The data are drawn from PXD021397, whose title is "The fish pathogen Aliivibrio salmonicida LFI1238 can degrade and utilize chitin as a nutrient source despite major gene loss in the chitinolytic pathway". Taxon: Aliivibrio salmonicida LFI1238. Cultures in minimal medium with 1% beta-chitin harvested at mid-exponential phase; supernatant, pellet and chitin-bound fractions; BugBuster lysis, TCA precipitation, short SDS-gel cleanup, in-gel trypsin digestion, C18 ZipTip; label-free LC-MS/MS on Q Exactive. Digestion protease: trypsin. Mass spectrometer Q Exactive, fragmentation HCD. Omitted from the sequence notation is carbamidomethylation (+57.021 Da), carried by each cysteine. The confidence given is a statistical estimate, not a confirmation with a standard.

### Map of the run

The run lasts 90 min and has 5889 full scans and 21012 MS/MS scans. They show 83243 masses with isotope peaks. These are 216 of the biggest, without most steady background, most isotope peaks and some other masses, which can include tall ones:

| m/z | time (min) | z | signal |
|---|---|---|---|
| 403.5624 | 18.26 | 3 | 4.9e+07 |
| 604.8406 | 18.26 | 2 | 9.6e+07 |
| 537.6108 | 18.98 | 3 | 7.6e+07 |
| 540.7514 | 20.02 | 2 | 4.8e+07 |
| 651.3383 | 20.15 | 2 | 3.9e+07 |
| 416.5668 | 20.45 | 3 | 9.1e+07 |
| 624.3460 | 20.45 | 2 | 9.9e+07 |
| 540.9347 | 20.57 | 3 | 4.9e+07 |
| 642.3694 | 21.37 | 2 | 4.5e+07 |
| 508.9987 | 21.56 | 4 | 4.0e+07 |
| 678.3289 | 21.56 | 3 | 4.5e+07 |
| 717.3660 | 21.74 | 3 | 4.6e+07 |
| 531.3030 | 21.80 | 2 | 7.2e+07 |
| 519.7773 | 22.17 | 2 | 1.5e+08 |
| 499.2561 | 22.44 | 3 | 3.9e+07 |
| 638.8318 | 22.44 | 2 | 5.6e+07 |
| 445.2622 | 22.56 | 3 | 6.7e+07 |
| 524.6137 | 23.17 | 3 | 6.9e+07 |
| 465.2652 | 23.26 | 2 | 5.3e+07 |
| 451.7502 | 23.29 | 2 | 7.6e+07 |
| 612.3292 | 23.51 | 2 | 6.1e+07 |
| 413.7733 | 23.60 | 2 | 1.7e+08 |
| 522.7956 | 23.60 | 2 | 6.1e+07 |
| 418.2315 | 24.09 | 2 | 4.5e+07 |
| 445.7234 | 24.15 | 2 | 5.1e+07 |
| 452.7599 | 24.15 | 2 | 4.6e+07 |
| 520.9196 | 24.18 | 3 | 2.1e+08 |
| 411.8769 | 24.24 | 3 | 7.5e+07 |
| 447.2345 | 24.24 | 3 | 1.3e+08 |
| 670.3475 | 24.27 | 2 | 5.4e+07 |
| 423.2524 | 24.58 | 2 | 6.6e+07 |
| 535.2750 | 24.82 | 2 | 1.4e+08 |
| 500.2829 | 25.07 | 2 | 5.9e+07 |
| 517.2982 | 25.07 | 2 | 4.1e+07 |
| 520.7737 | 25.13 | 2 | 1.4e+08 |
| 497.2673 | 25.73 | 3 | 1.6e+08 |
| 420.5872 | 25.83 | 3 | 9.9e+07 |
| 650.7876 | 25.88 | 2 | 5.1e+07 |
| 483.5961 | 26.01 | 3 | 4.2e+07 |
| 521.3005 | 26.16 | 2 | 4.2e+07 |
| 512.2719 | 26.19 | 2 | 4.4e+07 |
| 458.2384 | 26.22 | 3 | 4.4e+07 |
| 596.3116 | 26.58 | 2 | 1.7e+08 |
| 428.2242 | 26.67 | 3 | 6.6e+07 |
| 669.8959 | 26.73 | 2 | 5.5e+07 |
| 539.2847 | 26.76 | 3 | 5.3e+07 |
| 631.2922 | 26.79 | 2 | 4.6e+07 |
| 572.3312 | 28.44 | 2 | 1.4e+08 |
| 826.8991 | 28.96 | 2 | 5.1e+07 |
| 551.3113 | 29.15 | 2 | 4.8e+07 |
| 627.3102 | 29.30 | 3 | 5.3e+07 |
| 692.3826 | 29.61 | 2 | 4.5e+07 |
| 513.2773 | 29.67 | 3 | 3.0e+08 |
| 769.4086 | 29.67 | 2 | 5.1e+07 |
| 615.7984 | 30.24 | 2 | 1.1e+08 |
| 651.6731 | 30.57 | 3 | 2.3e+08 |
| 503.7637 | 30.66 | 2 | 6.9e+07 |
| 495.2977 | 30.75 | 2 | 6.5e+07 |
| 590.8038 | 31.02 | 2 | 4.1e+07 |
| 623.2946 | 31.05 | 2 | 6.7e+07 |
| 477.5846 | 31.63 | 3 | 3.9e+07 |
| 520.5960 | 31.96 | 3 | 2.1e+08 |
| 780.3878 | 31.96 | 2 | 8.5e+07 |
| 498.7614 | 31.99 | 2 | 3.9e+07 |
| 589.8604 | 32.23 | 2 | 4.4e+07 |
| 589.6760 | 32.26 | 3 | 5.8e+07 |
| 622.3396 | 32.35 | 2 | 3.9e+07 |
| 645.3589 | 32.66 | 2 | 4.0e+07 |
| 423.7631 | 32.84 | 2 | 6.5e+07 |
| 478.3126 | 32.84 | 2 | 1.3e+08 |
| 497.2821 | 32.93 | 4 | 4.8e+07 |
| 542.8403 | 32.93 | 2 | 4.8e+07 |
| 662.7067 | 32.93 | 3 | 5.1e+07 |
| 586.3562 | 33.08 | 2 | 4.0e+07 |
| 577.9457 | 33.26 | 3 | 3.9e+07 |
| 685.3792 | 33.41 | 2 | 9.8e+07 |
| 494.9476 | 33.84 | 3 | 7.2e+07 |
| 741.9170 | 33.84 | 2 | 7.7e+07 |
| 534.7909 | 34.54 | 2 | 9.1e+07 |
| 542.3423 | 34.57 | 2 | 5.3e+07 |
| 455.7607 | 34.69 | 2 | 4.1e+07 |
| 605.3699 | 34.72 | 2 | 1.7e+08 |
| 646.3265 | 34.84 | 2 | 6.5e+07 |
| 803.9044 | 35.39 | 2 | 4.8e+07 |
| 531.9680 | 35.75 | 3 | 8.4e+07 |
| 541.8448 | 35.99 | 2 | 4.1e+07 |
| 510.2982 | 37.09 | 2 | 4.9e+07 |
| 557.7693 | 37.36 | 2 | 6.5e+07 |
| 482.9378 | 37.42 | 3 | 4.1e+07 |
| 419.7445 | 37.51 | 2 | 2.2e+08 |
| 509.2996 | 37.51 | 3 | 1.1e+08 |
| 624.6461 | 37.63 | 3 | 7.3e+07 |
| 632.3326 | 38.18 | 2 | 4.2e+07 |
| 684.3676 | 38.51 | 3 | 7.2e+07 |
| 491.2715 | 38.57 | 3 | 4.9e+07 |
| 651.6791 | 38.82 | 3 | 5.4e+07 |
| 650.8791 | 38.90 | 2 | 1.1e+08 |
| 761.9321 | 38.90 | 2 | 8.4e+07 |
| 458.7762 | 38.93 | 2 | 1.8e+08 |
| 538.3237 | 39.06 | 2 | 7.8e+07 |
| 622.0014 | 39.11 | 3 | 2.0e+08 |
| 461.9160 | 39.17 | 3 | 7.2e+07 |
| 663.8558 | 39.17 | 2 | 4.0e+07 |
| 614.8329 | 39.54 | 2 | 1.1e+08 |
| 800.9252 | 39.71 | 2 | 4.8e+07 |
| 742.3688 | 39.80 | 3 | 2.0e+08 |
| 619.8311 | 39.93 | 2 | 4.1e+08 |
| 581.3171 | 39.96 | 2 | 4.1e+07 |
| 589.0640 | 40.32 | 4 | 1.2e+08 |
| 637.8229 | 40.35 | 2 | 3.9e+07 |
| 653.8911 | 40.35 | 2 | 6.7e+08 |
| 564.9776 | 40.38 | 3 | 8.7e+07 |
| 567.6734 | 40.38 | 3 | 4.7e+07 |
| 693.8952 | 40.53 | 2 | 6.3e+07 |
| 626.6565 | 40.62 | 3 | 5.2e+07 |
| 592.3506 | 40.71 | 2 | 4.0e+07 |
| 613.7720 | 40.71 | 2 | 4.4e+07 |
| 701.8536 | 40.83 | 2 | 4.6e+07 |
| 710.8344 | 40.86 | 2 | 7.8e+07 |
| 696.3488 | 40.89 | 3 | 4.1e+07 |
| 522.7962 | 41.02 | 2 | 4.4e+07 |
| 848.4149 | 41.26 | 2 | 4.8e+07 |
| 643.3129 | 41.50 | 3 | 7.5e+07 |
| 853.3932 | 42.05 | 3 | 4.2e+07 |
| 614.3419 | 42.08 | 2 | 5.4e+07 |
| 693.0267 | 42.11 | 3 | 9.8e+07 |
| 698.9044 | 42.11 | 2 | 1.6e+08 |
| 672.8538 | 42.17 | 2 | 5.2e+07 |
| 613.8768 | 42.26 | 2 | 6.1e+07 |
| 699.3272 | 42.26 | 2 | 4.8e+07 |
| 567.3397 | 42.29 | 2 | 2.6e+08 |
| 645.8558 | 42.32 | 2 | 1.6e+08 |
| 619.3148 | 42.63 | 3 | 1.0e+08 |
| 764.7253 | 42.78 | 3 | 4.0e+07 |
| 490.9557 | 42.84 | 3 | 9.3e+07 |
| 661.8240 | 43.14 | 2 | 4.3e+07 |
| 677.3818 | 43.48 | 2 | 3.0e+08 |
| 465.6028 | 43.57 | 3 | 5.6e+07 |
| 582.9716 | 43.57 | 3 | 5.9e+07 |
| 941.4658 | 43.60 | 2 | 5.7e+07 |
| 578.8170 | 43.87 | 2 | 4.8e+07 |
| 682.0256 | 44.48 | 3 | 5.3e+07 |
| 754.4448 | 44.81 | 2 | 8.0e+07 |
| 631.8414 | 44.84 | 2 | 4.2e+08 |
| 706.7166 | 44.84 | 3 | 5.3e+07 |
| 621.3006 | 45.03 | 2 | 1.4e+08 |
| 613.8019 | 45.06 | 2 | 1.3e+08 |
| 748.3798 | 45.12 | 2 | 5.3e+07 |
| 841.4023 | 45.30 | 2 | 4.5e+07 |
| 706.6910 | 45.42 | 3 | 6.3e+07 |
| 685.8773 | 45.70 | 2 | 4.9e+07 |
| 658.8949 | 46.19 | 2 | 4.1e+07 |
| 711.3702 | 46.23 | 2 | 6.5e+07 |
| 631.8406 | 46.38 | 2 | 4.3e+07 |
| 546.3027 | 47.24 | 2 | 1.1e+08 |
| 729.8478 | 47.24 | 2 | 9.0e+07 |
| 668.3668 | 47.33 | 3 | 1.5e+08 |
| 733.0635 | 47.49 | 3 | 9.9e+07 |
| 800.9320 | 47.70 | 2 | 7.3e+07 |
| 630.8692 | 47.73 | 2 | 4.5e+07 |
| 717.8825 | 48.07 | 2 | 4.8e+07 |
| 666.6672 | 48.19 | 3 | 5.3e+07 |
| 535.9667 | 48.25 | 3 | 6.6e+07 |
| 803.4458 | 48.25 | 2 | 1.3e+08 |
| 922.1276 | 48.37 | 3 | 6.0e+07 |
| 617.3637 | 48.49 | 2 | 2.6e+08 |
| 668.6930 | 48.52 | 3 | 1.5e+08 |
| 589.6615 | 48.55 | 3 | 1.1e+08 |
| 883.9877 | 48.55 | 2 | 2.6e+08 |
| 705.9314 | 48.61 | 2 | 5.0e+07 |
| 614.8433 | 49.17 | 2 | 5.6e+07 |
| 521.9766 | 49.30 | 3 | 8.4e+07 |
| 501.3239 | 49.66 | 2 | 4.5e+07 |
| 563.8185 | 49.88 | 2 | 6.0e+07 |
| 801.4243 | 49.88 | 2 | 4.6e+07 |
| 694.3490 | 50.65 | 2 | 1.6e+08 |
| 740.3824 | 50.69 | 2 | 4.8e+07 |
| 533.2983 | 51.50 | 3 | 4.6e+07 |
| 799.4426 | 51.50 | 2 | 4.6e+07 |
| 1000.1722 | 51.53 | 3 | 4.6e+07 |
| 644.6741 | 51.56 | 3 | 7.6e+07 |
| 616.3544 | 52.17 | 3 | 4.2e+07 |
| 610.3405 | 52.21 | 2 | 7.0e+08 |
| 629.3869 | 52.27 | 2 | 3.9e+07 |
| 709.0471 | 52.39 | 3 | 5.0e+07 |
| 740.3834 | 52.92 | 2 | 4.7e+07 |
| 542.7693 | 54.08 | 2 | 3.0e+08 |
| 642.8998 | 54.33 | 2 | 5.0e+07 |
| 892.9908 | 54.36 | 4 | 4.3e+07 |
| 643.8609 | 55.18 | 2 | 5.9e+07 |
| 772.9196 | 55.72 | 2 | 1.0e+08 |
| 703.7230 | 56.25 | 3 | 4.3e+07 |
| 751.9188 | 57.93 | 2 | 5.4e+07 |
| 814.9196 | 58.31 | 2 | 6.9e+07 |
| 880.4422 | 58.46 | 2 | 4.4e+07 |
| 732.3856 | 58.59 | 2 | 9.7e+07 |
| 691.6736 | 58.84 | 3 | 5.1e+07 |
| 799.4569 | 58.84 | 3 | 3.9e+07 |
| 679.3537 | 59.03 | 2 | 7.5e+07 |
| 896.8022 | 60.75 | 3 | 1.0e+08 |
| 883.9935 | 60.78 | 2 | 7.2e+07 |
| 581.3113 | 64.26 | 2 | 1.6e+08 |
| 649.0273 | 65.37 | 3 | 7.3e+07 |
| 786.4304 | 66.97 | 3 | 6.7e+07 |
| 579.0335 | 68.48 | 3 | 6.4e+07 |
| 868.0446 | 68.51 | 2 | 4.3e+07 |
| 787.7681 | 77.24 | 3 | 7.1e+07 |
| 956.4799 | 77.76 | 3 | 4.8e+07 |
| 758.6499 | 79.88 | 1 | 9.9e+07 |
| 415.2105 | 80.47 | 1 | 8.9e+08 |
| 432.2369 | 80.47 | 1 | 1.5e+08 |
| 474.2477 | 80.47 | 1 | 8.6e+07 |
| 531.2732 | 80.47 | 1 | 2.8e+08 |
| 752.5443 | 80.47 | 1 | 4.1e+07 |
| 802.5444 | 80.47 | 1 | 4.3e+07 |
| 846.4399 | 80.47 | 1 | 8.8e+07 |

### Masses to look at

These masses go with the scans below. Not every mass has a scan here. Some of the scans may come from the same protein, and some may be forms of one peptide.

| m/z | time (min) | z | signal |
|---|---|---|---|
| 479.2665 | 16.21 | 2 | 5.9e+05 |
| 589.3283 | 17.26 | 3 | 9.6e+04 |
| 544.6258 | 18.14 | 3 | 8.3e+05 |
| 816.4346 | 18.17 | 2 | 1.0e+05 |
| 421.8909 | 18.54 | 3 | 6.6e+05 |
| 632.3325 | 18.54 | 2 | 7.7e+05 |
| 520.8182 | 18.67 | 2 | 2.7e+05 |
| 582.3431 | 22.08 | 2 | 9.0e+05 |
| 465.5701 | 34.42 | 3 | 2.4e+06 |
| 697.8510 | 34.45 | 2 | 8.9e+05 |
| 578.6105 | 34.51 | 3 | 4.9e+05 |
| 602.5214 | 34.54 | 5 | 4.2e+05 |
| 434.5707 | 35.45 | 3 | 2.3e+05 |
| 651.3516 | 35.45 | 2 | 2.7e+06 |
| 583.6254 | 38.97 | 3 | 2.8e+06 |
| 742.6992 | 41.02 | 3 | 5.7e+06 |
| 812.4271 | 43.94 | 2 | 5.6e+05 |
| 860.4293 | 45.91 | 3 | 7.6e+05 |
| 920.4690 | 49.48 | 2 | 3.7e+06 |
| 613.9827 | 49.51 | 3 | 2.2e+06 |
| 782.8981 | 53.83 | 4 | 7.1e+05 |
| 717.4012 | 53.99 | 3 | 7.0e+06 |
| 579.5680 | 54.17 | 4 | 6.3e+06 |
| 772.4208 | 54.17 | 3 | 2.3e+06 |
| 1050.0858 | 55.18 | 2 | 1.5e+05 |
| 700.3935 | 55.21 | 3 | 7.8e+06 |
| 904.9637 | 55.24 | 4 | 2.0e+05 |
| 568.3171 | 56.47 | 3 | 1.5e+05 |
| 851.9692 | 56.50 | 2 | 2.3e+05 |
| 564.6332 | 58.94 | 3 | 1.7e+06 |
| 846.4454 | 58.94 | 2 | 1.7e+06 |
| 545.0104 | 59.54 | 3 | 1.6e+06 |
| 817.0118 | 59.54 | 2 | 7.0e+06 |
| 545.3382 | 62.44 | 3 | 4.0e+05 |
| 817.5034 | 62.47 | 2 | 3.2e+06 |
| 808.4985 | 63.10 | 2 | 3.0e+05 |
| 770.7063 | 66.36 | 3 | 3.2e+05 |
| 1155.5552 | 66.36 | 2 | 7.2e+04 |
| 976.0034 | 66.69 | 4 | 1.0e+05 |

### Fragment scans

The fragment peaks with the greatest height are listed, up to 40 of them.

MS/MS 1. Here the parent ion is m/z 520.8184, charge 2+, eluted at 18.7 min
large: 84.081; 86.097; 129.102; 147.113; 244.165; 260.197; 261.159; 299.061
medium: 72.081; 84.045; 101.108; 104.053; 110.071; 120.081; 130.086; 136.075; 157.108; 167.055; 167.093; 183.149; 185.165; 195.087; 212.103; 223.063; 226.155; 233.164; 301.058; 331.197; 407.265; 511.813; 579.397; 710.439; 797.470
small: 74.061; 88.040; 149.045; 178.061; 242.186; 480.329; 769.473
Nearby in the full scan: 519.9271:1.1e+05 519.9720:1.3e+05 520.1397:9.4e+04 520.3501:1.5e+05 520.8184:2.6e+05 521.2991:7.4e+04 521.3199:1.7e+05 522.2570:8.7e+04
Fragment assignments: 147.11 y1+, 244.17 y2+, 331.20 y3+, 480.33 b4+, 579.40 b5+, 710.44 b6+, 797.47 b7+, 129.10 y1-H2O+, 130.09 y1-NH3+, 226.16 y2-H2O+, 769.47 a7+, 511.81 p-H2O++, 72.08 Imm-V, 84.08 Imm-K-NH3, 86.10 Imm-L/I, 101.11 Imm-K, 104.05 Imm-M
Top hit: RPLIVMSPK (high)
Protein: 2-oxoglutarate dehydrogenase E1 component (sucA, B6EHV4)

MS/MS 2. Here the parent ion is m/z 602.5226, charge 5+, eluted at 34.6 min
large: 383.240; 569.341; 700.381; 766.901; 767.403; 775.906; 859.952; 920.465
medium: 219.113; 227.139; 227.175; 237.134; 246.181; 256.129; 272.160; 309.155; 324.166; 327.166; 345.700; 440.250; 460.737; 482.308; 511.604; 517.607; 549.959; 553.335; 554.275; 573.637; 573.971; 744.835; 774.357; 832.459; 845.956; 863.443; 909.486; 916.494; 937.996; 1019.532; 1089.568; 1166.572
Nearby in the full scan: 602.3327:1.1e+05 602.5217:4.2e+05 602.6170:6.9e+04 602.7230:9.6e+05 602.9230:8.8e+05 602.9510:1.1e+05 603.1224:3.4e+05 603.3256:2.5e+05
Fragment assignments: 246.18 y2+, 383.24 y3+, 482.31 y4+, 569.34 y5+, 700.38 y6+, 863.44 y7+, 920.47 y8+, 460.74 y8++, 1019.53 y9+, 272.16 b3+, 440.25 b5+, 256.13 PAS internal, 324.17 SVH internal, 327.17 PASA internal, 553.34 PASAIL internal
Top hit: SALPASAILHYAGRPASASPAVGYMSVHVK (fairly high)
Protein: 2-oxoglutarate dehydrogenase E1 component (sucA, B6EHV4)

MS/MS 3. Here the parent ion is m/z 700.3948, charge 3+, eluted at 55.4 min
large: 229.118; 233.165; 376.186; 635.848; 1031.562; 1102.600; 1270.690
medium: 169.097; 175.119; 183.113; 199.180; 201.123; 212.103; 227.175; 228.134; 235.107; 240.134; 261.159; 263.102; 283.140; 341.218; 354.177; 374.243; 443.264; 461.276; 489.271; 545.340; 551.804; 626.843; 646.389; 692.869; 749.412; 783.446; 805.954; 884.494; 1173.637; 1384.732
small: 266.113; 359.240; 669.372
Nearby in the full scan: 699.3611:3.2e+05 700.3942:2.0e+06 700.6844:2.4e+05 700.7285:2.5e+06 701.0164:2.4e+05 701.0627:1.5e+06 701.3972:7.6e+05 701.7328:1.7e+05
Fragment assignments: 175.12 y1+, 359.24 y3+, 545.34 y5+, 646.39 y6+, 783.45 y7+, 884.49 y8+, 1031.56 y9+, 1102.60 y10+, 551.80 y10++, 1173.64 y11+, 1270.69 y12+, 635.85 y12++, 1384.73 y13+, 692.87 y13++, 749.41 y14++, 805.95 y15++, 229.12 b2+, 376.19 b3+, 489.27 b4+, 626.84 y12-H2O++, 201.12 a2+, 461.28 a4+, 169.10 PA internal, 199.18 II-CO internal, 212.10 NP internal, 227.18 II internal, 228.13 IN internal, 233.17 FI-CO internal, 235.11 DF-CO internal, 240.13 PAA internal, 261.16 FI internal, 263.10 DF internal, 283.14 NPA internal, 341.22 IIN internal, 354.18 NPAA internal, 374.24 FII internal
Top hit: IDFIIINPAAFTHTSVALR (high)
Protein: 3-dehydroquinate dehydratase (aroQ, B6ENA0)

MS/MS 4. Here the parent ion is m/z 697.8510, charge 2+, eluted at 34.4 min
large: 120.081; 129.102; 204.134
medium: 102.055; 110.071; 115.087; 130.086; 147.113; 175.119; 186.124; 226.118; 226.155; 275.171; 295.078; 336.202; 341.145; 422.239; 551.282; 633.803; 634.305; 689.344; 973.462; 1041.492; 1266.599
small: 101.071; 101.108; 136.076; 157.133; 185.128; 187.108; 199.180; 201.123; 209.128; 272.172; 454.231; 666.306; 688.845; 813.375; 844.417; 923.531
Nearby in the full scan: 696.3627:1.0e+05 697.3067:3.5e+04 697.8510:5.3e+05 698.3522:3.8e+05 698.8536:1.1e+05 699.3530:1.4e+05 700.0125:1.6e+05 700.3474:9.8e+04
Fragment assignments: 147.11 y1+, 204.13 y2+, 275.17 y3+, 422.24 y4+, 551.28 y5+, 666.31 y6+, 813.38 y7+, 1041.49 y9+, 1266.60 y11+, 633.80 y11++, 226.16 b2+, 844.42 b7+, 973.46 b8+, 129.10 y1-H2O+, 130.09 y1-NH3+, 186.12 y2-H2O+, 187.11 y2-NH3+, 209.13 b2-NH3+, 336.20 b3-H2O+, 101.11 a1+, 688.85 p-H2O++, 689.34 p-NH3++, 226.12 PQ internal, 341.15 PQD internal, 454.23 PQDL internal, 101.07 Imm-Q, 102.06 Imm-E, 120.08 Imm-F, 634.31 y11++ iso1
Top hit: KPQDLFDEFAGK (high)
Protein: 2-oxoglutarate dehydrogenase E1 component (sucA, B6EHV4)

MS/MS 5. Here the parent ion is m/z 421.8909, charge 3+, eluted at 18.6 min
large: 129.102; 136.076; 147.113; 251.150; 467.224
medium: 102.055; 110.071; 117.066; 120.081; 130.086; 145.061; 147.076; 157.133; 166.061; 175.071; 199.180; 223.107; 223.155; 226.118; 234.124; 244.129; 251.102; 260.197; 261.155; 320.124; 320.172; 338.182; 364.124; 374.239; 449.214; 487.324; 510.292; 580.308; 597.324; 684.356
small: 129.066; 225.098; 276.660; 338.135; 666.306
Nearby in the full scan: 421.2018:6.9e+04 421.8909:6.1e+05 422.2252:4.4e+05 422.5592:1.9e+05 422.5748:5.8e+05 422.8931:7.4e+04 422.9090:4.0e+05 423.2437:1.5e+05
Fragment assignments: 147.11 y1+, 260.20 y2+, 510.29 y4+, 597.32 y5+, 684.36 y6+, 251.15 b2+, 338.18 b3+, 467.22 b4+, 580.31 b5+, 129.10 y1-H2O+, 130.09 y1-NH3+, 320.17 b3-H2O+, 449.21 b4-H2O+, 223.16 a2+, 147.08 SS-CO internal, 175.07 SS internal, 223.11 SY-CO internal, 225.10 HS internal, 251.10 SY internal, 320.12 SSY-H2O internal, 338.14 SSY internal, 102.06 Imm-E, 110.07 Imm-H, 136.08 Imm-Y
Top hit: LHSELSSSYLK (high)
Protein: DNA-binding transcriptional regulator BolA (bolA, B6EIC2)

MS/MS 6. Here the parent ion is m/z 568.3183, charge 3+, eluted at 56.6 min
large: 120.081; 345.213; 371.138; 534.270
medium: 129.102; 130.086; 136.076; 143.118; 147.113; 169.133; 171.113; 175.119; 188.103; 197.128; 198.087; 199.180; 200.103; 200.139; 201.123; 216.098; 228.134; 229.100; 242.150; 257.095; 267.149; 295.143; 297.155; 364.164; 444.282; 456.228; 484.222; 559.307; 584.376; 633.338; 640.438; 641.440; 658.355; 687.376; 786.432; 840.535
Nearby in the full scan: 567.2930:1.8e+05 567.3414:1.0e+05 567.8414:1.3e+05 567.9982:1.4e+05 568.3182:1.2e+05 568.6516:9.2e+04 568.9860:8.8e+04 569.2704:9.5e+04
Fragment assignments: 147.11 y1+, 345.21 y3+, 444.28 y4+, 559.31 y5+, 786.43 y7+, 216.10 b2+, 129.10 y1-H2O+, 130.09 y1-NH3+, 198.09 b2-H2O+, 297.16 b3-H2O+, 658.36 b6-H2O+, 188.10 a2+, 120.08 Imm-F
Top hit: NTVFTLLQNLDVPTK (fairly high)
Protein: X-Pro dipeptidyl-peptidase (VSAL_I1253, B6EJZ1)

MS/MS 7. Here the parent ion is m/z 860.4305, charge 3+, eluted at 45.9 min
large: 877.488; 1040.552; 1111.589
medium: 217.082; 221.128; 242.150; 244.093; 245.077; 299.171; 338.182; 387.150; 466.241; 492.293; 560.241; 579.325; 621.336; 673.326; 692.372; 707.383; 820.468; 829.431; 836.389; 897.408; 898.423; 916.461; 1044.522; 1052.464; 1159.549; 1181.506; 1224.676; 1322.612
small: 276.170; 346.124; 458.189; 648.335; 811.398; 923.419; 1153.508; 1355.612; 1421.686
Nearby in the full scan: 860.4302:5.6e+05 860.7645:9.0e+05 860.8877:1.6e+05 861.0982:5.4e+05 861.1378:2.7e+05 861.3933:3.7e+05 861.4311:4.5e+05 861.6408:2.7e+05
Fragment assignments: 338.18 y2+, 466.24 y3+, 579.33 y4+, 707.38 y5+, 820.47 y6+, 877.49 y7+, 1040.55 y8+, 1111.59 y9+, 1224.68 y10+, 276.17 b2+, 242.15 LQ internal, 299.17 GLQ internal, 387.15 PSSD internal, 458.19 PSSDA internal
Top hit: FKSNGIYSPSSDALAYGLQLQYR at M+1 (fairly high)
Protein: Exported protein (VSAL_p840_19, B6ESZ0)
Probably mixed in: RSDNSLYSEEFATFGADEVYDQSHAEGFIR/4 at m/z 860.89, with 492.29 y4+, 560.24 b5+, 621.34 y5+, 673.33 b6+, 692.37 y6+, 829.43 y7+, 836.39 b7+, 916.46 y8+, 923.42 b8+, 1044.52 y9+, 1052.46 b9+, 1159.55 y10+, 1181.51 b10+, 1322.61 y11+, 1421.69 y12+

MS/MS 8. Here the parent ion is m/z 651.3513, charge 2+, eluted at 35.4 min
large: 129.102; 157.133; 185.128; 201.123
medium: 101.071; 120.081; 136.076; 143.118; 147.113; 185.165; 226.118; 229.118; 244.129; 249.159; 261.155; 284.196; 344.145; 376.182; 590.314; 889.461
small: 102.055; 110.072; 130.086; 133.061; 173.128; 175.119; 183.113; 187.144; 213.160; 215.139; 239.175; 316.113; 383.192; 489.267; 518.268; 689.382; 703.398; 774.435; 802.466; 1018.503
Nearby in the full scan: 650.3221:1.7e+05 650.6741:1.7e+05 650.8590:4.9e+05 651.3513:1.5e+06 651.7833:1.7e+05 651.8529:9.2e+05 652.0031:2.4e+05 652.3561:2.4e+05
Fragment assignments: 133.06 y1+, 261.16 y2+, 376.18 y3+, 489.27 y4+, 590.31 y5+, 703.40 y6+, 774.44 y7+, 889.46 y8+, 1018.50 y9+, 185.13 b2+, 284.20 b3+, 244.13 y2-NH3+, 157.13 a2+, 185.17 LV-CO internal, 187.14 LT-CO internal, 201.12 VE-CO internal, 213.16 LV internal, 215.14 LT internal, 229.12 VE internal, 316.11 EDA internal, 344.15 VED internal, 102.06 Imm-E
Top hit: ALVEDALTLDKN (high)
Protein: 2-oxoglutarate dehydrogenase E1 component (sucA, B6EHV4)

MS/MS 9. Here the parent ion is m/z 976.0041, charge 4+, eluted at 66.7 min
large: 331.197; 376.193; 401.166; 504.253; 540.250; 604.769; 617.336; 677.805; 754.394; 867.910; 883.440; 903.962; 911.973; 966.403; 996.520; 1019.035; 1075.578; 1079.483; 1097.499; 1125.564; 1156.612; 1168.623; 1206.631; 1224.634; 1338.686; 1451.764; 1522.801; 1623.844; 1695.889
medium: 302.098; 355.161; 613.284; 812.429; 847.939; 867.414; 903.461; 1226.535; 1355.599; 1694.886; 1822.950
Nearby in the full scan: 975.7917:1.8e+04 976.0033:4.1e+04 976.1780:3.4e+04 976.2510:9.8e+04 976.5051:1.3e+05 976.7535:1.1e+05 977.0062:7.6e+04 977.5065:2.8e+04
Fragment assignments: 376.19 y3+, 504.25 y4+, 617.34 y5+, 754.39 y6+, 883.44 y7+, 996.52 y8+, 1125.56 y9+, 1224.63 y10+, 1338.69 y11+, 1451.76 y12+, 1522.80 y13+, 1623.84 y14+, 812.43 y14++, 1694.89 y15+, 847.94 y15++, 1822.95 y16+, 911.97 y16++, 1019.04 y18++, 1075.58 y19++, 1097.50 b10+, 1226.54 b11+, 677.81 b12++, 1206.63 y10-H2O+, 903.46 y16-NH3++, 966.40 b9-H2O+, 1079.48 b10-H2O+, 540.25 b10-H2O++, 604.77 b11-H2O++, 867.41 b16-H2O++, 867.91 b16-NH3++, 903.96 y16-NH3++ iso1, 1695.89 y15+ iso1
Top hit: EPAHYGSQNLEQIVNALTIQATALNVELEHLQSNR (high)
Protein: 3-dehydroquinate dehydratase (aroQ, B6ENA0)

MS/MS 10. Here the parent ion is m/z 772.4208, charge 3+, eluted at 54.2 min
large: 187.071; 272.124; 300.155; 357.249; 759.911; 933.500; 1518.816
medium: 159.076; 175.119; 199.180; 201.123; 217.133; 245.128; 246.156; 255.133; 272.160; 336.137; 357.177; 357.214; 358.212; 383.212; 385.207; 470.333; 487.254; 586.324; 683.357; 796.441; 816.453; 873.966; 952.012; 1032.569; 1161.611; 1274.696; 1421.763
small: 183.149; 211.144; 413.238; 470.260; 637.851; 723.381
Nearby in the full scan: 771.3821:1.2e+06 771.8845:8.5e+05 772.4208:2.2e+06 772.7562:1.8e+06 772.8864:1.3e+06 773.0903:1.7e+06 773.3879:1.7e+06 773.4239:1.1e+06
Fragment assignments: 175.12 y1+, 246.16 y2+, 383.21 y3+, 683.36 y6+, 796.44 y7+, 933.50 y8+, 1032.57 y9+, 1161.61 y10+, 1274.70 y11+, 637.85 y11++, 1421.76 y12+, 1518.82 y13+, 759.91 y13++, 816.45 y14++, 873.97 y15++, 952.01 y17++, 187.07 b2+, 300.16 b3+, 413.24 b4+, 470.26 b5+, 159.08 a2+, 272.16 a3+, 183.15 IP-CO internal, 201.12 LS internal, 211.14 IP internal, 217.13 PF-CO internal, 245.13 PF internal, 272.12 GVD internal, 358.21 IPF internal, 385.21 LGVD internal, 487.25 PFIE internal, 586.32 PFIEV internal, 723.38 PFIEVH internal
Top hit: DALLGVDIPFIEVHLSNVHAR (high)
Protein: 3-dehydroquinate dehydratase (aroQ, B6ENA0)

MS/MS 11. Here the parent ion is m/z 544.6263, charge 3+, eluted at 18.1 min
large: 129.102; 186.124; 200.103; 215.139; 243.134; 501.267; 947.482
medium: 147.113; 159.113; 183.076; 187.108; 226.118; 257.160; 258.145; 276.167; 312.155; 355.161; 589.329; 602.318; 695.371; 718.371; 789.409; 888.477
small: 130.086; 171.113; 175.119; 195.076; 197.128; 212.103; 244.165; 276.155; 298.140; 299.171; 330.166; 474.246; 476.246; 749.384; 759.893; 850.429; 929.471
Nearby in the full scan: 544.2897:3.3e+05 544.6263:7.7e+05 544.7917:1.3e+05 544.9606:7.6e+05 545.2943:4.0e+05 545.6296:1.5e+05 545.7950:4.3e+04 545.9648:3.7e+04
Fragment assignments: 147.11 y1+, 276.16 y2+, 501.27 y4+, 602.32 y5+, 749.38 y6+, 850.43 y7+, 947.48 y8+, 474.25 y8++, 695.37 y13++, 759.89 y14++, 243.13 b2+, 330.17 b3+, 129.10 y1-H2O+, 130.09 y1-NH3+, 258.15 y2-H2O+, 929.47 y8-H2O+, 312.16 b3-H2O+, 215.14 a2+, 159.11 SV-CO internal, 171.11 VA internal, 186.12 GK internal, 187.11 SV internal, 226.12 PQ internal, 257.16 AGK internal, 355.16 PQE internal
Top hit: LESVAGKPTFTPQEK (high)
Protein: 2-oxoglutarate dehydrogenase E1 component (sucA, B6EHV4)
Probably mixed in: AQVAELAETR/2 at m/z 544.29, with 175.12 y1+, 200.10 b2+, 276.17 y2+, 299.17 b3+, 476.25 y4+, 589.33 y5+, 718.37 y6+, 789.41 y7+, 888.48 y8+

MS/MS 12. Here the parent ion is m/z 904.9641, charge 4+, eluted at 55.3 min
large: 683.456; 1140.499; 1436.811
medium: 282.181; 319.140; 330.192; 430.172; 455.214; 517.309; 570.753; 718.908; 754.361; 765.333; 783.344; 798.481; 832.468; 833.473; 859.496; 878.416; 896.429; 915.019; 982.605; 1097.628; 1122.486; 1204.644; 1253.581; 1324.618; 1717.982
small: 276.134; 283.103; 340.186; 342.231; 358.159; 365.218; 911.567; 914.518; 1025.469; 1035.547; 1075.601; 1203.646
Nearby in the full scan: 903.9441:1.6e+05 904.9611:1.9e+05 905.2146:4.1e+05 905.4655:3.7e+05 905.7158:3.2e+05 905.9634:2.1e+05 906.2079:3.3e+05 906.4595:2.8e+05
Fragment assignments: 683.46 y6+, 342.23 y6++, 798.48 y7+, 911.57 y8+, 982.61 y9+, 1097.63 y10+, 1436.81 y13+, 718.91 y13++, 1717.98 y16+, 859.50 y16++, 783.34 b7+, 896.43 b8+, 1025.47 b9+, 1140.50 b10+, 570.75 b10++, 1253.58 b11+, 1324.62 b12+, 914.52 y17-H2O++, 915.02 y17-NH3++, 330.19 b3-H2O+, 765.33 b7-H2O+, 878.42 b8-H2O+, 1122.49 b10-H2O+, 276.13 FQ internal, 282.18 PAI internal, 319.14 GNF internal, 340.19 IPE internal, 358.16 LED internal, 455.21 PEID internal
Top hit: HPLCTSSLEDLAEGNFQPAIPEIDALDPALVKR (fairly high)
Protein: 2-oxoglutarate dehydrogenase E1 component (sucA, B6EHV4)

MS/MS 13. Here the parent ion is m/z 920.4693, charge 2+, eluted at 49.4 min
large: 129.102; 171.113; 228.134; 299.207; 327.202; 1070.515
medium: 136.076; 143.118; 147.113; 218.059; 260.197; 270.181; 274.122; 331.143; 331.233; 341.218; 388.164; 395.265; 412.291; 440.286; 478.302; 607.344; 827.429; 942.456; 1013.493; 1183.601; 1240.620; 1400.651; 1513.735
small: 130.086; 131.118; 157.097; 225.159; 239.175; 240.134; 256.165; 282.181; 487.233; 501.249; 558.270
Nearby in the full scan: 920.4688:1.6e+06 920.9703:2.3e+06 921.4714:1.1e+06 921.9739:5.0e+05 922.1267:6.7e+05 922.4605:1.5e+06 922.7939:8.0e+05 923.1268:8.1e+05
Fragment assignments: 147.11 y1+, 260.20 y2+, 331.23 y3+, 478.30 y4+, 607.34 y5+, 942.46 y8+, 1183.60 y11+, 1240.62 y12+, 1400.65 y13+, 1513.74 y14+, 171.11 b2+, 228.13 b3+, 327.20 b4+, 440.29 b5+, 129.10 y1-H2O+, 130.09 y1-NH3+, 143.12 a2+, 299.21 a4+, 412.29 a5+, 157.10 VG internal, 218.06 CG internal, 256.17 VGV internal, 270.18 GVI internal, 274.12 IC internal, 331.14 ICG internal, 388.16 CGLG internal, 136.08 Imm-Y
Top hit: AVGVICGLGADGYEFALK (high)
Protein: 3-dehydroquinate dehydratase (aroQ, B6ENA0)

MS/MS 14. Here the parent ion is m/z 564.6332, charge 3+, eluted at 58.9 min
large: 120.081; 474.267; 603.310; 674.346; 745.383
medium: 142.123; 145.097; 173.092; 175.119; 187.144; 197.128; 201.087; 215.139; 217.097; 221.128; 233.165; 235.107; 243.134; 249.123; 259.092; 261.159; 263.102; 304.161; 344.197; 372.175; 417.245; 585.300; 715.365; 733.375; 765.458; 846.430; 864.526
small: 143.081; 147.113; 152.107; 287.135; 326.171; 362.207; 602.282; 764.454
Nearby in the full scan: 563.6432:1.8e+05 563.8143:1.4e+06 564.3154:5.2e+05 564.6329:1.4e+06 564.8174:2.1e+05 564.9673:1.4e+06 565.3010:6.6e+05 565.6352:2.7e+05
Fragment assignments: 175.12 y1+, 304.16 y2+, 417.25 y3+, 474.27 y4+, 603.31 y5+, 674.35 y6+, 745.38 y7+, 846.43 y8+, 215.14 b2+, 362.21 b3+, 733.38 b6+, 287.14 y2-NH3+, 585.30 y5-H2O+, 197.13 b2-H2O+, 344.20 b3-H2O+, 715.37 b6-H2O+, 187.14 a2+, 143.08 AA internal, 145.10 TA-CO internal, 173.09 TA internal, 201.09 AE internal, 221.13 TF-CO internal, 233.17 FL-CO internal, 243.13 LE internal, 249.12 TF internal, 259.09 EE internal, 261.16 FL internal, 372.18 LEE internal, 120.08 Imm-F
Top hit: LTFLEELTAAEGLER (high)
Protein: 2-oxoglutarate dehydrogenase E1 component (sucA, B6EHV4)

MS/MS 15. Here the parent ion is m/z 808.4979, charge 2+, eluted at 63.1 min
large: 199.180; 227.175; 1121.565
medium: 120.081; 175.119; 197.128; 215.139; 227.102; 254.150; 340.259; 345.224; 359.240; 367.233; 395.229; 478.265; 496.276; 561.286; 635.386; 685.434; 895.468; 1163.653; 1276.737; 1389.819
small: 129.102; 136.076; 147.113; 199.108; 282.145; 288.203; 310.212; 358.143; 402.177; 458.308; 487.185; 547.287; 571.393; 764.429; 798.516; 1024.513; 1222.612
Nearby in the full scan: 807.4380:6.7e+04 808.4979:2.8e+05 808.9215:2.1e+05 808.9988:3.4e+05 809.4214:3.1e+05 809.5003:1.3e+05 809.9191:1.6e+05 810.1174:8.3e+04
Fragment assignments: 175.12 y1+, 288.20 y2+, 345.22 y3+, 458.31 y4+, 571.39 y5+, 685.43 y6+, 798.52 y7+, 1163.65 y11+, 1276.74 y12+, 1389.82 y13+, 227.18 b2+, 340.26 b3+, 199.18 a2+
Top hit: ILILN(-nh3)GPNLNLLGLR (very low); alternatively ILILNGPN(-nh3)LNLLGLR (very low)
Protein: 3-dehydroquinate dehydratase (aroQ, B6ENA0), if the peptide is right

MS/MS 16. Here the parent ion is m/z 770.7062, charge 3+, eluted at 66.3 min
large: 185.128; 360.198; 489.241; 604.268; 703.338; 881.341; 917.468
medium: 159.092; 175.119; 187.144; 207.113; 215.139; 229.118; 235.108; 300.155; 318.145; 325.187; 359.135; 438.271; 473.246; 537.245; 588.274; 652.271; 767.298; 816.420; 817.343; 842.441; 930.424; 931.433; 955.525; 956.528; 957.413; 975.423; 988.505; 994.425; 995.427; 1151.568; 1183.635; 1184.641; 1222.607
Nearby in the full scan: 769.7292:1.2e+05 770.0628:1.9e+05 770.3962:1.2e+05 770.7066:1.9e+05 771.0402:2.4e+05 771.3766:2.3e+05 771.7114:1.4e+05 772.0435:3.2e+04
Fragment assignments: 175.12 y1+, 360.20 y3+, 489.24 y4+, 604.27 y5+, 703.34 y6+, 816.42 y7+, 917.47 y8+, 988.51 y9+, 1151.57 y10+, 1222.61 y11+, 185.13 b2+, 300.16 b3+, 975.42 b9+, 957.41 b9-H2O+, 187.14 TL-CO internal, 207.11 AY-CO internal, 215.14 TL internal, 229.12 ID internal, 235.11 AY internal, 359.14 DWG internal, 159.09 Imm-W
Top hit: AIDWGMAETLAYATLVDEGQR (high)
Protein: 2-oxoglutarate dehydrogenase E1 component (sucA, B6EHV4)

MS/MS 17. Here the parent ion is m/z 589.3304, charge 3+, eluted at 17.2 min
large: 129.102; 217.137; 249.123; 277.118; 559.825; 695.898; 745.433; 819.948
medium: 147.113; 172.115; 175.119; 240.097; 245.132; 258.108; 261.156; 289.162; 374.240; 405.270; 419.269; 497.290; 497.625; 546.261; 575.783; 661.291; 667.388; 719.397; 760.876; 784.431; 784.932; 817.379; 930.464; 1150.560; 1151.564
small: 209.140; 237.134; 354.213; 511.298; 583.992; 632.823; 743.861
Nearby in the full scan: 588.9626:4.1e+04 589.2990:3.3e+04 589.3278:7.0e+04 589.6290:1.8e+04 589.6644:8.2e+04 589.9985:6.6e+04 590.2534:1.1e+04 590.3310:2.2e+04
Fragment assignments: 175.12 y1+, 511.30 y9++, 559.83 y10++, 667.39 y12++, 695.90 y13++, 745.43 y14++, 497.29 y14+++, 277.12 b2+, 249.12 a2+, 497.63 y14+++ iso1
Top hit: FEVGSKPISAPPRPQR (fairly high)
Protein: Chromosomal replication initiator protein DnaA (dnaA, B6EP46)

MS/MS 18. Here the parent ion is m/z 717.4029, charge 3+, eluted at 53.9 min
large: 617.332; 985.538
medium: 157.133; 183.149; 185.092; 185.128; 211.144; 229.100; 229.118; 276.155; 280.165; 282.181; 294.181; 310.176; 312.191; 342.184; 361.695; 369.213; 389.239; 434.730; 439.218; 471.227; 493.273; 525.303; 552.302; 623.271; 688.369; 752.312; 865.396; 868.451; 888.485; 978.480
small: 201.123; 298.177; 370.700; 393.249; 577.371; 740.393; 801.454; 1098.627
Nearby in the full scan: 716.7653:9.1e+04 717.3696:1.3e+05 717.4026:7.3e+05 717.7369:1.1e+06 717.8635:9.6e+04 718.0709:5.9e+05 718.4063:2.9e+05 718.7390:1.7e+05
Fragment assignments: no assignments
Top hit: not identified

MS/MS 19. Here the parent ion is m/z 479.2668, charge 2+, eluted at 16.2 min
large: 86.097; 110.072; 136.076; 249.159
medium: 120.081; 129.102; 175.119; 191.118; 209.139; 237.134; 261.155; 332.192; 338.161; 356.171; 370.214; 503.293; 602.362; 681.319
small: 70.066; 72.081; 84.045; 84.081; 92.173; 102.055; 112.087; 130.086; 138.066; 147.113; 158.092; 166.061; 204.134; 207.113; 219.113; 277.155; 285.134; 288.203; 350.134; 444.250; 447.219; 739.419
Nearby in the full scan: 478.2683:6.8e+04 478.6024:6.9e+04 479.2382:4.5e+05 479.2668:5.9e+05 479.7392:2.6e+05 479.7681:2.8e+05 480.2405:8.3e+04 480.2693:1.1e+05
Fragment assignments: 175.12 y1+, 288.20 y2+, 503.29 y5+, 602.36 y6+, 739.42 y7+, 370.21 y7++, 219.11 b2+, 356.17 b3+, 158.09 y1-NH3+, 338.16 b3-H2O+, 191.12 a2+, 209.14 HV-CO internal, 237.13 HV internal, 285.13 FH internal, 72.08 Imm-V, 86.10 Imm-L/I, 110.07 Imm-H, 112.09 Imm-R-NH3, 120.08 Imm-F
Top hit: AFHVGGTIR (high)
Protein: 2-oxoglutarate dehydrogenase E1 component (sucA, B6EHV4)
Probably mixed in: YIAYDAGGK/2 at m/z 479.24, with 147.11 y1+, 204.13 y2+, 261.16 y3+, 277.16 b2+, 332.19 y4+, 447.22 y5+, 681.32 y7+

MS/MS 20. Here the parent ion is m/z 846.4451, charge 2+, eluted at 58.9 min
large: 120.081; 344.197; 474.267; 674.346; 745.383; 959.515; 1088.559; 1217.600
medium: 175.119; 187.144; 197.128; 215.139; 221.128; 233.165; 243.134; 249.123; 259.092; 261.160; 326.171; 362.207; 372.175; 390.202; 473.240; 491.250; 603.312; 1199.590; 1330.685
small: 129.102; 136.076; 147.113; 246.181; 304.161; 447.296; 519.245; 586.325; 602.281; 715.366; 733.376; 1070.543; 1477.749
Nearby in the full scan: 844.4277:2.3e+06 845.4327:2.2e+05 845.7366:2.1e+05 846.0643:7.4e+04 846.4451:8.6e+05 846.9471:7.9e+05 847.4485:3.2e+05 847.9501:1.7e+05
Same neutral mass as scan 14, in a different charge state and at about the same time. The peaks in common include scan 14's b3+, b6+, y1+, y2+, y4+, y5+, y6+ and y7+.
Fragment assignments: 175.12 y1+, 304.16 y2+, 474.27 y4+, 603.31 y5+, 674.35 y6+, 745.38 y7+, 959.52 y9+, 1088.56 y10+, 1217.60 y11+, 1330.69 y12+, 1477.75 y13+, 215.14 b2+, 362.21 b3+, 733.38 b6+, 1070.54 y10-H2O+, 1199.59 y11-H2O+, 197.13 b2-H2O+, 344.20 b3-H2O+, 586.33 b5-H2O+, 715.37 b6-H2O+, 187.14 a2+, 221.13 TF-CO internal, 233.17 FL-CO internal, 243.13 LE internal, 249.12 TF internal, 259.09 EE internal, 261.16 FL internal, 372.18 LEE internal, 390.20 FLE internal, 491.25 TFLE internal, 519.25 FLEE internal, 120.08 Imm-F
Top hit: LTFLEELTAAEGLER (high)
Protein: 2-oxoglutarate dehydrogenase E1 component (sucA, B6EHV4)

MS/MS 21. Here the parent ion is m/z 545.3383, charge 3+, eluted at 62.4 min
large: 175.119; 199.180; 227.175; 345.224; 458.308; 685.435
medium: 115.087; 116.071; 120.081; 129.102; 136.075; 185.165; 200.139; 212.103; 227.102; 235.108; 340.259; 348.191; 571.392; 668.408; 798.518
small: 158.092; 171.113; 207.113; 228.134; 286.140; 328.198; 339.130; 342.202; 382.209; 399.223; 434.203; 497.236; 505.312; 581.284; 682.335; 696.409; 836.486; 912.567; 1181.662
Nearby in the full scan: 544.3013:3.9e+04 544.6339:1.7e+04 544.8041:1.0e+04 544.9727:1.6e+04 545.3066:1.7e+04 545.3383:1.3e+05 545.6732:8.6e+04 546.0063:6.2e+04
Fragment assignments: 175.12 y1+, 345.22 y3+, 458.31 y4+, 571.39 y5+, 685.44 y6+, 798.52 y7+, 912.57 y8+, 505.31 y9++, 1181.66 y11+, 227.18 b2+, 340.26 b3+, 836.49 b8+, 158.09 y1-NH3+, 328.20 y3-NH3+, 668.41 y6-NH3+, 199.18 a2+, 171.11 LG internal, 200.14 NL-CO internal, 212.10 PN internal, 228.13 NL internal, 286.14 LN(deam)G internal, 342.20 ILN(deam) internal, 382.21 GPNL internal, 399.22 ILN(deam)G internal
Top hit: ILILN(deam)GPNLNLLGLR (fairly high)
Protein: 3-dehydroquinate dehydratase (aroQ, B6ENA0)

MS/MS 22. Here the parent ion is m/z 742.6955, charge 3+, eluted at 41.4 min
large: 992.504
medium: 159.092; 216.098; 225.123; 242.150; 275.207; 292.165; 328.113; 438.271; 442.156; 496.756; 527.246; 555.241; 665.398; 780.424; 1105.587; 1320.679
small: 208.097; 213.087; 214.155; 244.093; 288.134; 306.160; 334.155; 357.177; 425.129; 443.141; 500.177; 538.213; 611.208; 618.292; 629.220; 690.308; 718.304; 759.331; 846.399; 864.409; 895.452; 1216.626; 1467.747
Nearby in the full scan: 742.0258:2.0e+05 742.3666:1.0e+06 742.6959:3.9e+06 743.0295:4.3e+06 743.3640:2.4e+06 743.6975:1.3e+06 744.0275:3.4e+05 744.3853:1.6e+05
Fragment assignments: no assignments
Top hit: no confident match
Part of the spectrum fits: IQDNTWFSQLPDDNIYKK/3 at m/z 742.37, with 242.15 b2+, 275.21 y2+, 357.18 b3+, 438.27 y3+, 665.40 y5+, 780.42 y6+, 895.45 y7+, 992.50 y8+, 1105.59 y9+, 1320.68 y11+, 1467.75 y12+

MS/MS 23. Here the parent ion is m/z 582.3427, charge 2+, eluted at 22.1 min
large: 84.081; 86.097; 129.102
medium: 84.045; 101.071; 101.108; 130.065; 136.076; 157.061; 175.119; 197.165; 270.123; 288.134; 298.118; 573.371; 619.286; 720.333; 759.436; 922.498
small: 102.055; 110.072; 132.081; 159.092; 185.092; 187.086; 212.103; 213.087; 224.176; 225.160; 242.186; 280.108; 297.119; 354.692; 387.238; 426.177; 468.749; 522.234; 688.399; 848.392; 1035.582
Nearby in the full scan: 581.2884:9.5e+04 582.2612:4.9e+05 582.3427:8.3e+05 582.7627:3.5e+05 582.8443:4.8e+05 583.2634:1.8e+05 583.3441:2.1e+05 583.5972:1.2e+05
Fragment assignments: 175.12 y1+, 573.37 y5+, 688.40 y6+, 759.44 y7+, 922.50 y8+, 1035.58 y9+, 242.19 b2+, 224.18 b2-H2O+, 225.16 b2-NH3+, 387.24 b3-H2O+, 101.11 a1+, 84.08 Imm-K-NH3, 86.10 Imm-L/I, 136.08 Imm-Y
Top hit: KLYADTLIAR (high)
Protein: 2-oxoglutarate dehydrogenase E1 component (sucA, B6EHV4)
Probably mixed in: EWQTPSMER/2 at m/z 582.26, with 522.23 y4+, 619.29 y5+, 720.33 y6+, 848.39 y7+

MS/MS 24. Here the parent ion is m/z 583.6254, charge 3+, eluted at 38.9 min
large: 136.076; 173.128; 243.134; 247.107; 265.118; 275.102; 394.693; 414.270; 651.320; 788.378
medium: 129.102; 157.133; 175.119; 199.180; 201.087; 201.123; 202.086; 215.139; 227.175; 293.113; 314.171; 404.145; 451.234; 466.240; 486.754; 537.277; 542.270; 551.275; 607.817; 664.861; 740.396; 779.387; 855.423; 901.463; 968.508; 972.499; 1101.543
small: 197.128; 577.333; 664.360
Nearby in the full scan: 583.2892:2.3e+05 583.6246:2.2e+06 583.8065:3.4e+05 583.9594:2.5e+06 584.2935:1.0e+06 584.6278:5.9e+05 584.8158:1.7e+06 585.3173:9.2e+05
Fragment assignments: 175.12 y1+, 466.24 y3+, 537.28 y4+, 651.32 y5+, 788.38 y6+, 394.69 y6++, 901.46 y7+, 451.23 y7++, 972.50 y8+, 486.75 y8++, 1101.54 y9+, 551.28 y9++, 607.82 y10++, 664.36 y11++, 293.11 b2+, 542.27 y9-H2O++, 275.10 b2-H2O+, 404.15 b3-H2O+, 265.12 a2+, 199.18 LI-CO internal, 201.09 EA internal, 215.14 EL-CO internal, 227.18 LI internal, 243.13 EL internal, 314.17 IEA internal, 136.08 Imm-Y, 664.86 y11++ iso1
Top hit: EYELIEAIHNAYQR (high)
Protein: 3-dehydroquinate dehydratase (aroQ, B6ENA0)

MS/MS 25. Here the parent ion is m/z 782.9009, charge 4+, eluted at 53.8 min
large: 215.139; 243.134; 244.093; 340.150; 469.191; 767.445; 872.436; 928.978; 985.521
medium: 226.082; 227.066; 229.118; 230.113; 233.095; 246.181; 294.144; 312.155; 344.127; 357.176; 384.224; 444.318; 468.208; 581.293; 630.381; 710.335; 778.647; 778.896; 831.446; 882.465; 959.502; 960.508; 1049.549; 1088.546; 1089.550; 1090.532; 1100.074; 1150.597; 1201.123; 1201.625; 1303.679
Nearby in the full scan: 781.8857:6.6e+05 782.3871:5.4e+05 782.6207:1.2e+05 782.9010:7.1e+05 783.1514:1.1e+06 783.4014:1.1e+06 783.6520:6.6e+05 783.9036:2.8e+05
Fragment assignments: 246.18 y2+, 444.32 y4+, 630.38 y6+, 767.45 y7+, 384.22 y7++, 882.47 y8+, 872.44 y15++, 928.98 y16++, 985.52 y17++, 1049.55 y18++, 1100.07 y19++, 1150.60 y20++, 1201.12 y21++, 244.09 b2+, 357.18 b3+, 226.08 b2-H2O+, 227.07 b2-NH3+, 340.15 b3-NH3+, 468.21 b4-H2O+, 469.19 b4-NH3+, 581.29 b5-H2O+, 710.34 b6-H2O+, 778.65 p-NH3++++, 215.14 LE-CO internal, 229.12 DL internal, 230.11 TQ internal, 243.13 LE internal, 778.90 p-NH3++++ iso1
Top hit: QDLELETTTQLINEYRDALDHGEVVVK (high)
Protein: 2-oxoglutarate dehydrogenase E1 component (sucA, B6EHV4)
Probably mixed in: EMTLEQLEEALEK/2 at m/z 781.88, with 831.45 y7+, 959.50 y8+, 1088.55 y9+, 1201.63 y10+

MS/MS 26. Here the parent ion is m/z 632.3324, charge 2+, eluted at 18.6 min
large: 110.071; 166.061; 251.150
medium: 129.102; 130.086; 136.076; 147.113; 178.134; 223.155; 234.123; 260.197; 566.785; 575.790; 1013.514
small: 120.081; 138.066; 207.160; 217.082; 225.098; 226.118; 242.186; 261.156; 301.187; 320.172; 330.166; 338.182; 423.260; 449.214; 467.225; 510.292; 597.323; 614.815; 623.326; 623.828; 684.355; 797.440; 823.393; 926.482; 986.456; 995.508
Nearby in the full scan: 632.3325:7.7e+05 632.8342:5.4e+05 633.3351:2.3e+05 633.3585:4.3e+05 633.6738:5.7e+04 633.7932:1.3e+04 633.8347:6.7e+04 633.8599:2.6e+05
The same neutral mass as scan 5, in a different charge state and at about the same time. The peaks in common include scan 5's b2+, b3+, b4+, y1+, y2+, y4+, y5+ and y6+.
Fragment assignments: 147.11 y1+, 260.20 y2+, 423.26 y3+, 510.29 y4+, 597.32 y5+, 684.36 y6+, 797.44 y7+, 926.48 y8+, 1013.51 y9+, 575.79 y10++, 251.15 b2+, 338.18 b3+, 467.23 b4+, 129.10 y1-H2O+, 130.09 y1-NH3+, 242.19 y2-H2O+, 995.51 y9-H2O+, 566.79 y10-H2O++, 320.17 b3-H2O+, 449.21 b4-H2O+, 823.39 b8-H2O+, 986.46 b9-H2O+, 223.16 a2+, 623.33 p-H2O++, 217.08 SE internal, 225.10 HS internal, 330.17 SEL internal, 110.07 Imm-H, 136.08 Imm-Y, 623.83 p-H2O++ iso1
Top hit: LHSELSSSYLK (high)
Protein: DNA-binding transcriptional regulator BolA (bolA, B6EIC2)

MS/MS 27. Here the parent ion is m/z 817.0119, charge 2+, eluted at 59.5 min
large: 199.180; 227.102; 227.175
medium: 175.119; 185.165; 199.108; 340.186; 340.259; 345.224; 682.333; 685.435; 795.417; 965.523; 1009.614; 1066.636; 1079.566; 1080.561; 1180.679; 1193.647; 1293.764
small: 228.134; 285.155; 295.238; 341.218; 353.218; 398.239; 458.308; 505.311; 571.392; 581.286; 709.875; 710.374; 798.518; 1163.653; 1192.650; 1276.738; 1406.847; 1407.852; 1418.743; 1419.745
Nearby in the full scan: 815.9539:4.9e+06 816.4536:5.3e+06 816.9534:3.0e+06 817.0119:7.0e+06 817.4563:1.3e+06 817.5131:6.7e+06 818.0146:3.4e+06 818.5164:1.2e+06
Relative to scan 21, this peptide measures about 0.98 Da lighter. Recurring here: scan 21's b3+, y1+, y3+, y4+, y5+, y6+, y7+ and y9++. Moved by the same mass: that scan's y11+ to 1180.68.
Fragment assignments: 175.12 y1+, 345.22 y3+, 458.31 y4+, 571.39 y5+, 685.44 y6+, 798.52 y7+, 1009.61 y9+, 505.31 y9++, 1066.64 y10+, 1180.68 y11+, 1293.76 y12+, 1406.85 y13+, 227.18 b2+, 340.26 b3+, 1163.65 y11-NH3+, 1276.74 y12-NH3+, 199.18 a2+, 228.13 LN internal, 285.16 LNG internal, 341.22 ILN internal, 398.24 ILNG internal, 1407.85 y13+ iso1
Top hit: ILILNGPNLNLLGLR (high)
Protein: 3-dehydroquinate dehydratase (aroQ, B6ENA0)
Probably mixed in: VIPELNGLLTGMAFR/2 at m/z 815.95, with 581.29 y5+, 682.33 y6+, 795.42 y7+, 965.52 y9+, 1079.57 y10+, 1192.65 y11+, 1418.74 y13+

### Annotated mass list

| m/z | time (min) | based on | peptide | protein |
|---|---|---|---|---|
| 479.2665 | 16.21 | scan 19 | AFHVGGTIR | sucA |
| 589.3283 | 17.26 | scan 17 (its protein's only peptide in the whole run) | FEVGSKPISAPPRPQR | dnaA (rests on one peptide) |
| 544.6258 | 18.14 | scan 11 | LESVAGKPTFTPQEK | sucA |
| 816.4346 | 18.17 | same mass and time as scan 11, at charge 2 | LESVAGKPTFTPQEK | sucA |
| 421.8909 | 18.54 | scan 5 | LHSELSSSYLK | bolA |
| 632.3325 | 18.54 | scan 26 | LHSELSSSYLK | bolA |
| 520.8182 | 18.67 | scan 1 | RPLIVMSPK | sucA |
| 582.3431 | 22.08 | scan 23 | KLYADTLIAR | sucA |
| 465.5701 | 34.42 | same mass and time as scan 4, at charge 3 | KPQDLFDEFAGK | sucA |
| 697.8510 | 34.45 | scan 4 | KPQDLFDEFAGK | sucA |
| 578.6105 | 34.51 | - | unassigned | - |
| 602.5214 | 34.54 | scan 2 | SALPASAILHYAGRPASASPAVGYMSVHVK | sucA |
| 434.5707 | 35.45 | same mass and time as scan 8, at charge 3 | ALVEDALTLDKN | sucA |
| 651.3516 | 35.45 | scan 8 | ALVEDALTLDKN | sucA |
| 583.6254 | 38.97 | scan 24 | EYELIEAIHNAYQR | aroQ |
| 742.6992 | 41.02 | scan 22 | unassigned | - |
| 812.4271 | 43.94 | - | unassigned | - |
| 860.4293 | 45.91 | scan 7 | FKSNGIYSPSSDALAYGLQLQYR at M+1 | Exported protein (B6ESZ0) |
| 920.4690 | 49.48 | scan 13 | AVGVICGLGADGYEFALK | aroQ |
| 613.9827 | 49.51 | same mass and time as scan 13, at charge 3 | AVGVICGLGADGYEFALK | aroQ |
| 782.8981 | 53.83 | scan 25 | QDLELETTTQLINEYRDALDHGEVVVK | sucA |
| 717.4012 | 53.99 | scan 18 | unassigned | - |
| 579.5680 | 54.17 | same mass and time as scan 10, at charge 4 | DALLGVDIPFIEVHLSNVHAR | aroQ |
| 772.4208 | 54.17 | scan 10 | DALLGVDIPFIEVHLSNVHAR | aroQ |
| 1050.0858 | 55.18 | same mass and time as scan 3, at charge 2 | IDFIIINPAAFTHTSVALR | aroQ |
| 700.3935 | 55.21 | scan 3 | IDFIIINPAAFTHTSVALR | aroQ |
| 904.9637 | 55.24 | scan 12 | HPLCTSSLEDLAEGNFQPAIPEIDALDPALVKR | sucA |
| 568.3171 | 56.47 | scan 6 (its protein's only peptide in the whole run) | NTVFTLLQNLDVPTK | X-Pro dipeptidyl-peptidase (B6EJZ1) (rests on one peptide) |
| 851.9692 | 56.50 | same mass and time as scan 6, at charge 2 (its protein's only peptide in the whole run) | NTVFTLLQNLDVPTK | X-Pro dipeptidyl-peptidase (B6EJZ1) (rests on one peptide) |
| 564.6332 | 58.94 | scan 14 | LTFLEELTAAEGLER | sucA |
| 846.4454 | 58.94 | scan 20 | LTFLEELTAAEGLER | sucA |
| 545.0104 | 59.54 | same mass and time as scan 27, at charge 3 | ILILNGPNLNLLGLR | aroQ |
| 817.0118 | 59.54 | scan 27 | ILILNGPNLNLLGLR | aroQ |
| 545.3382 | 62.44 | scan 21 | ILILN(deam)GPNLNLLGLR | aroQ |
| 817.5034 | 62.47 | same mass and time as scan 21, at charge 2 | ILILN(deam)GPNLNLLGLR | aroQ |
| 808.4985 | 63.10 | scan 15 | ILILN(-nh3)GPNLNLLGLR (only a guess) | aroQ, if the peptide is right |
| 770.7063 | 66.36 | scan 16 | AIDWGMAETLAYATLVDEGQR | sucA |
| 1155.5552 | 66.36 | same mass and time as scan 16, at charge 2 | AIDWGMAETLAYATLVDEGQR | sucA |
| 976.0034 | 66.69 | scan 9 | EPAHYGSQNLEQIVNALTIQATALNVELEHLQSNR | aroQ |

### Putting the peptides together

- Scans 1, 2, 4, 8, 11, 12, 14, 16, 19, 20, 23 and 25: 11 peptides of 2-oxoglutarate dehydrogenase E1 component (sucA, B6EHV4). These scans cover residues 189-218, 277-288, 380-388, 488-524, 593-613, 774-782, 787-819, 894-923 and 927-938 of its 938 residues.
- Scans 3, 9, 10, 13, 21, 24 and 27: 6 peptides of 3-dehydroquinate dehydratase (aroQ, B6ENA0). These scans cover residues 7-110 and 123-140 of its 149 residues. Scan 15 may belong here too.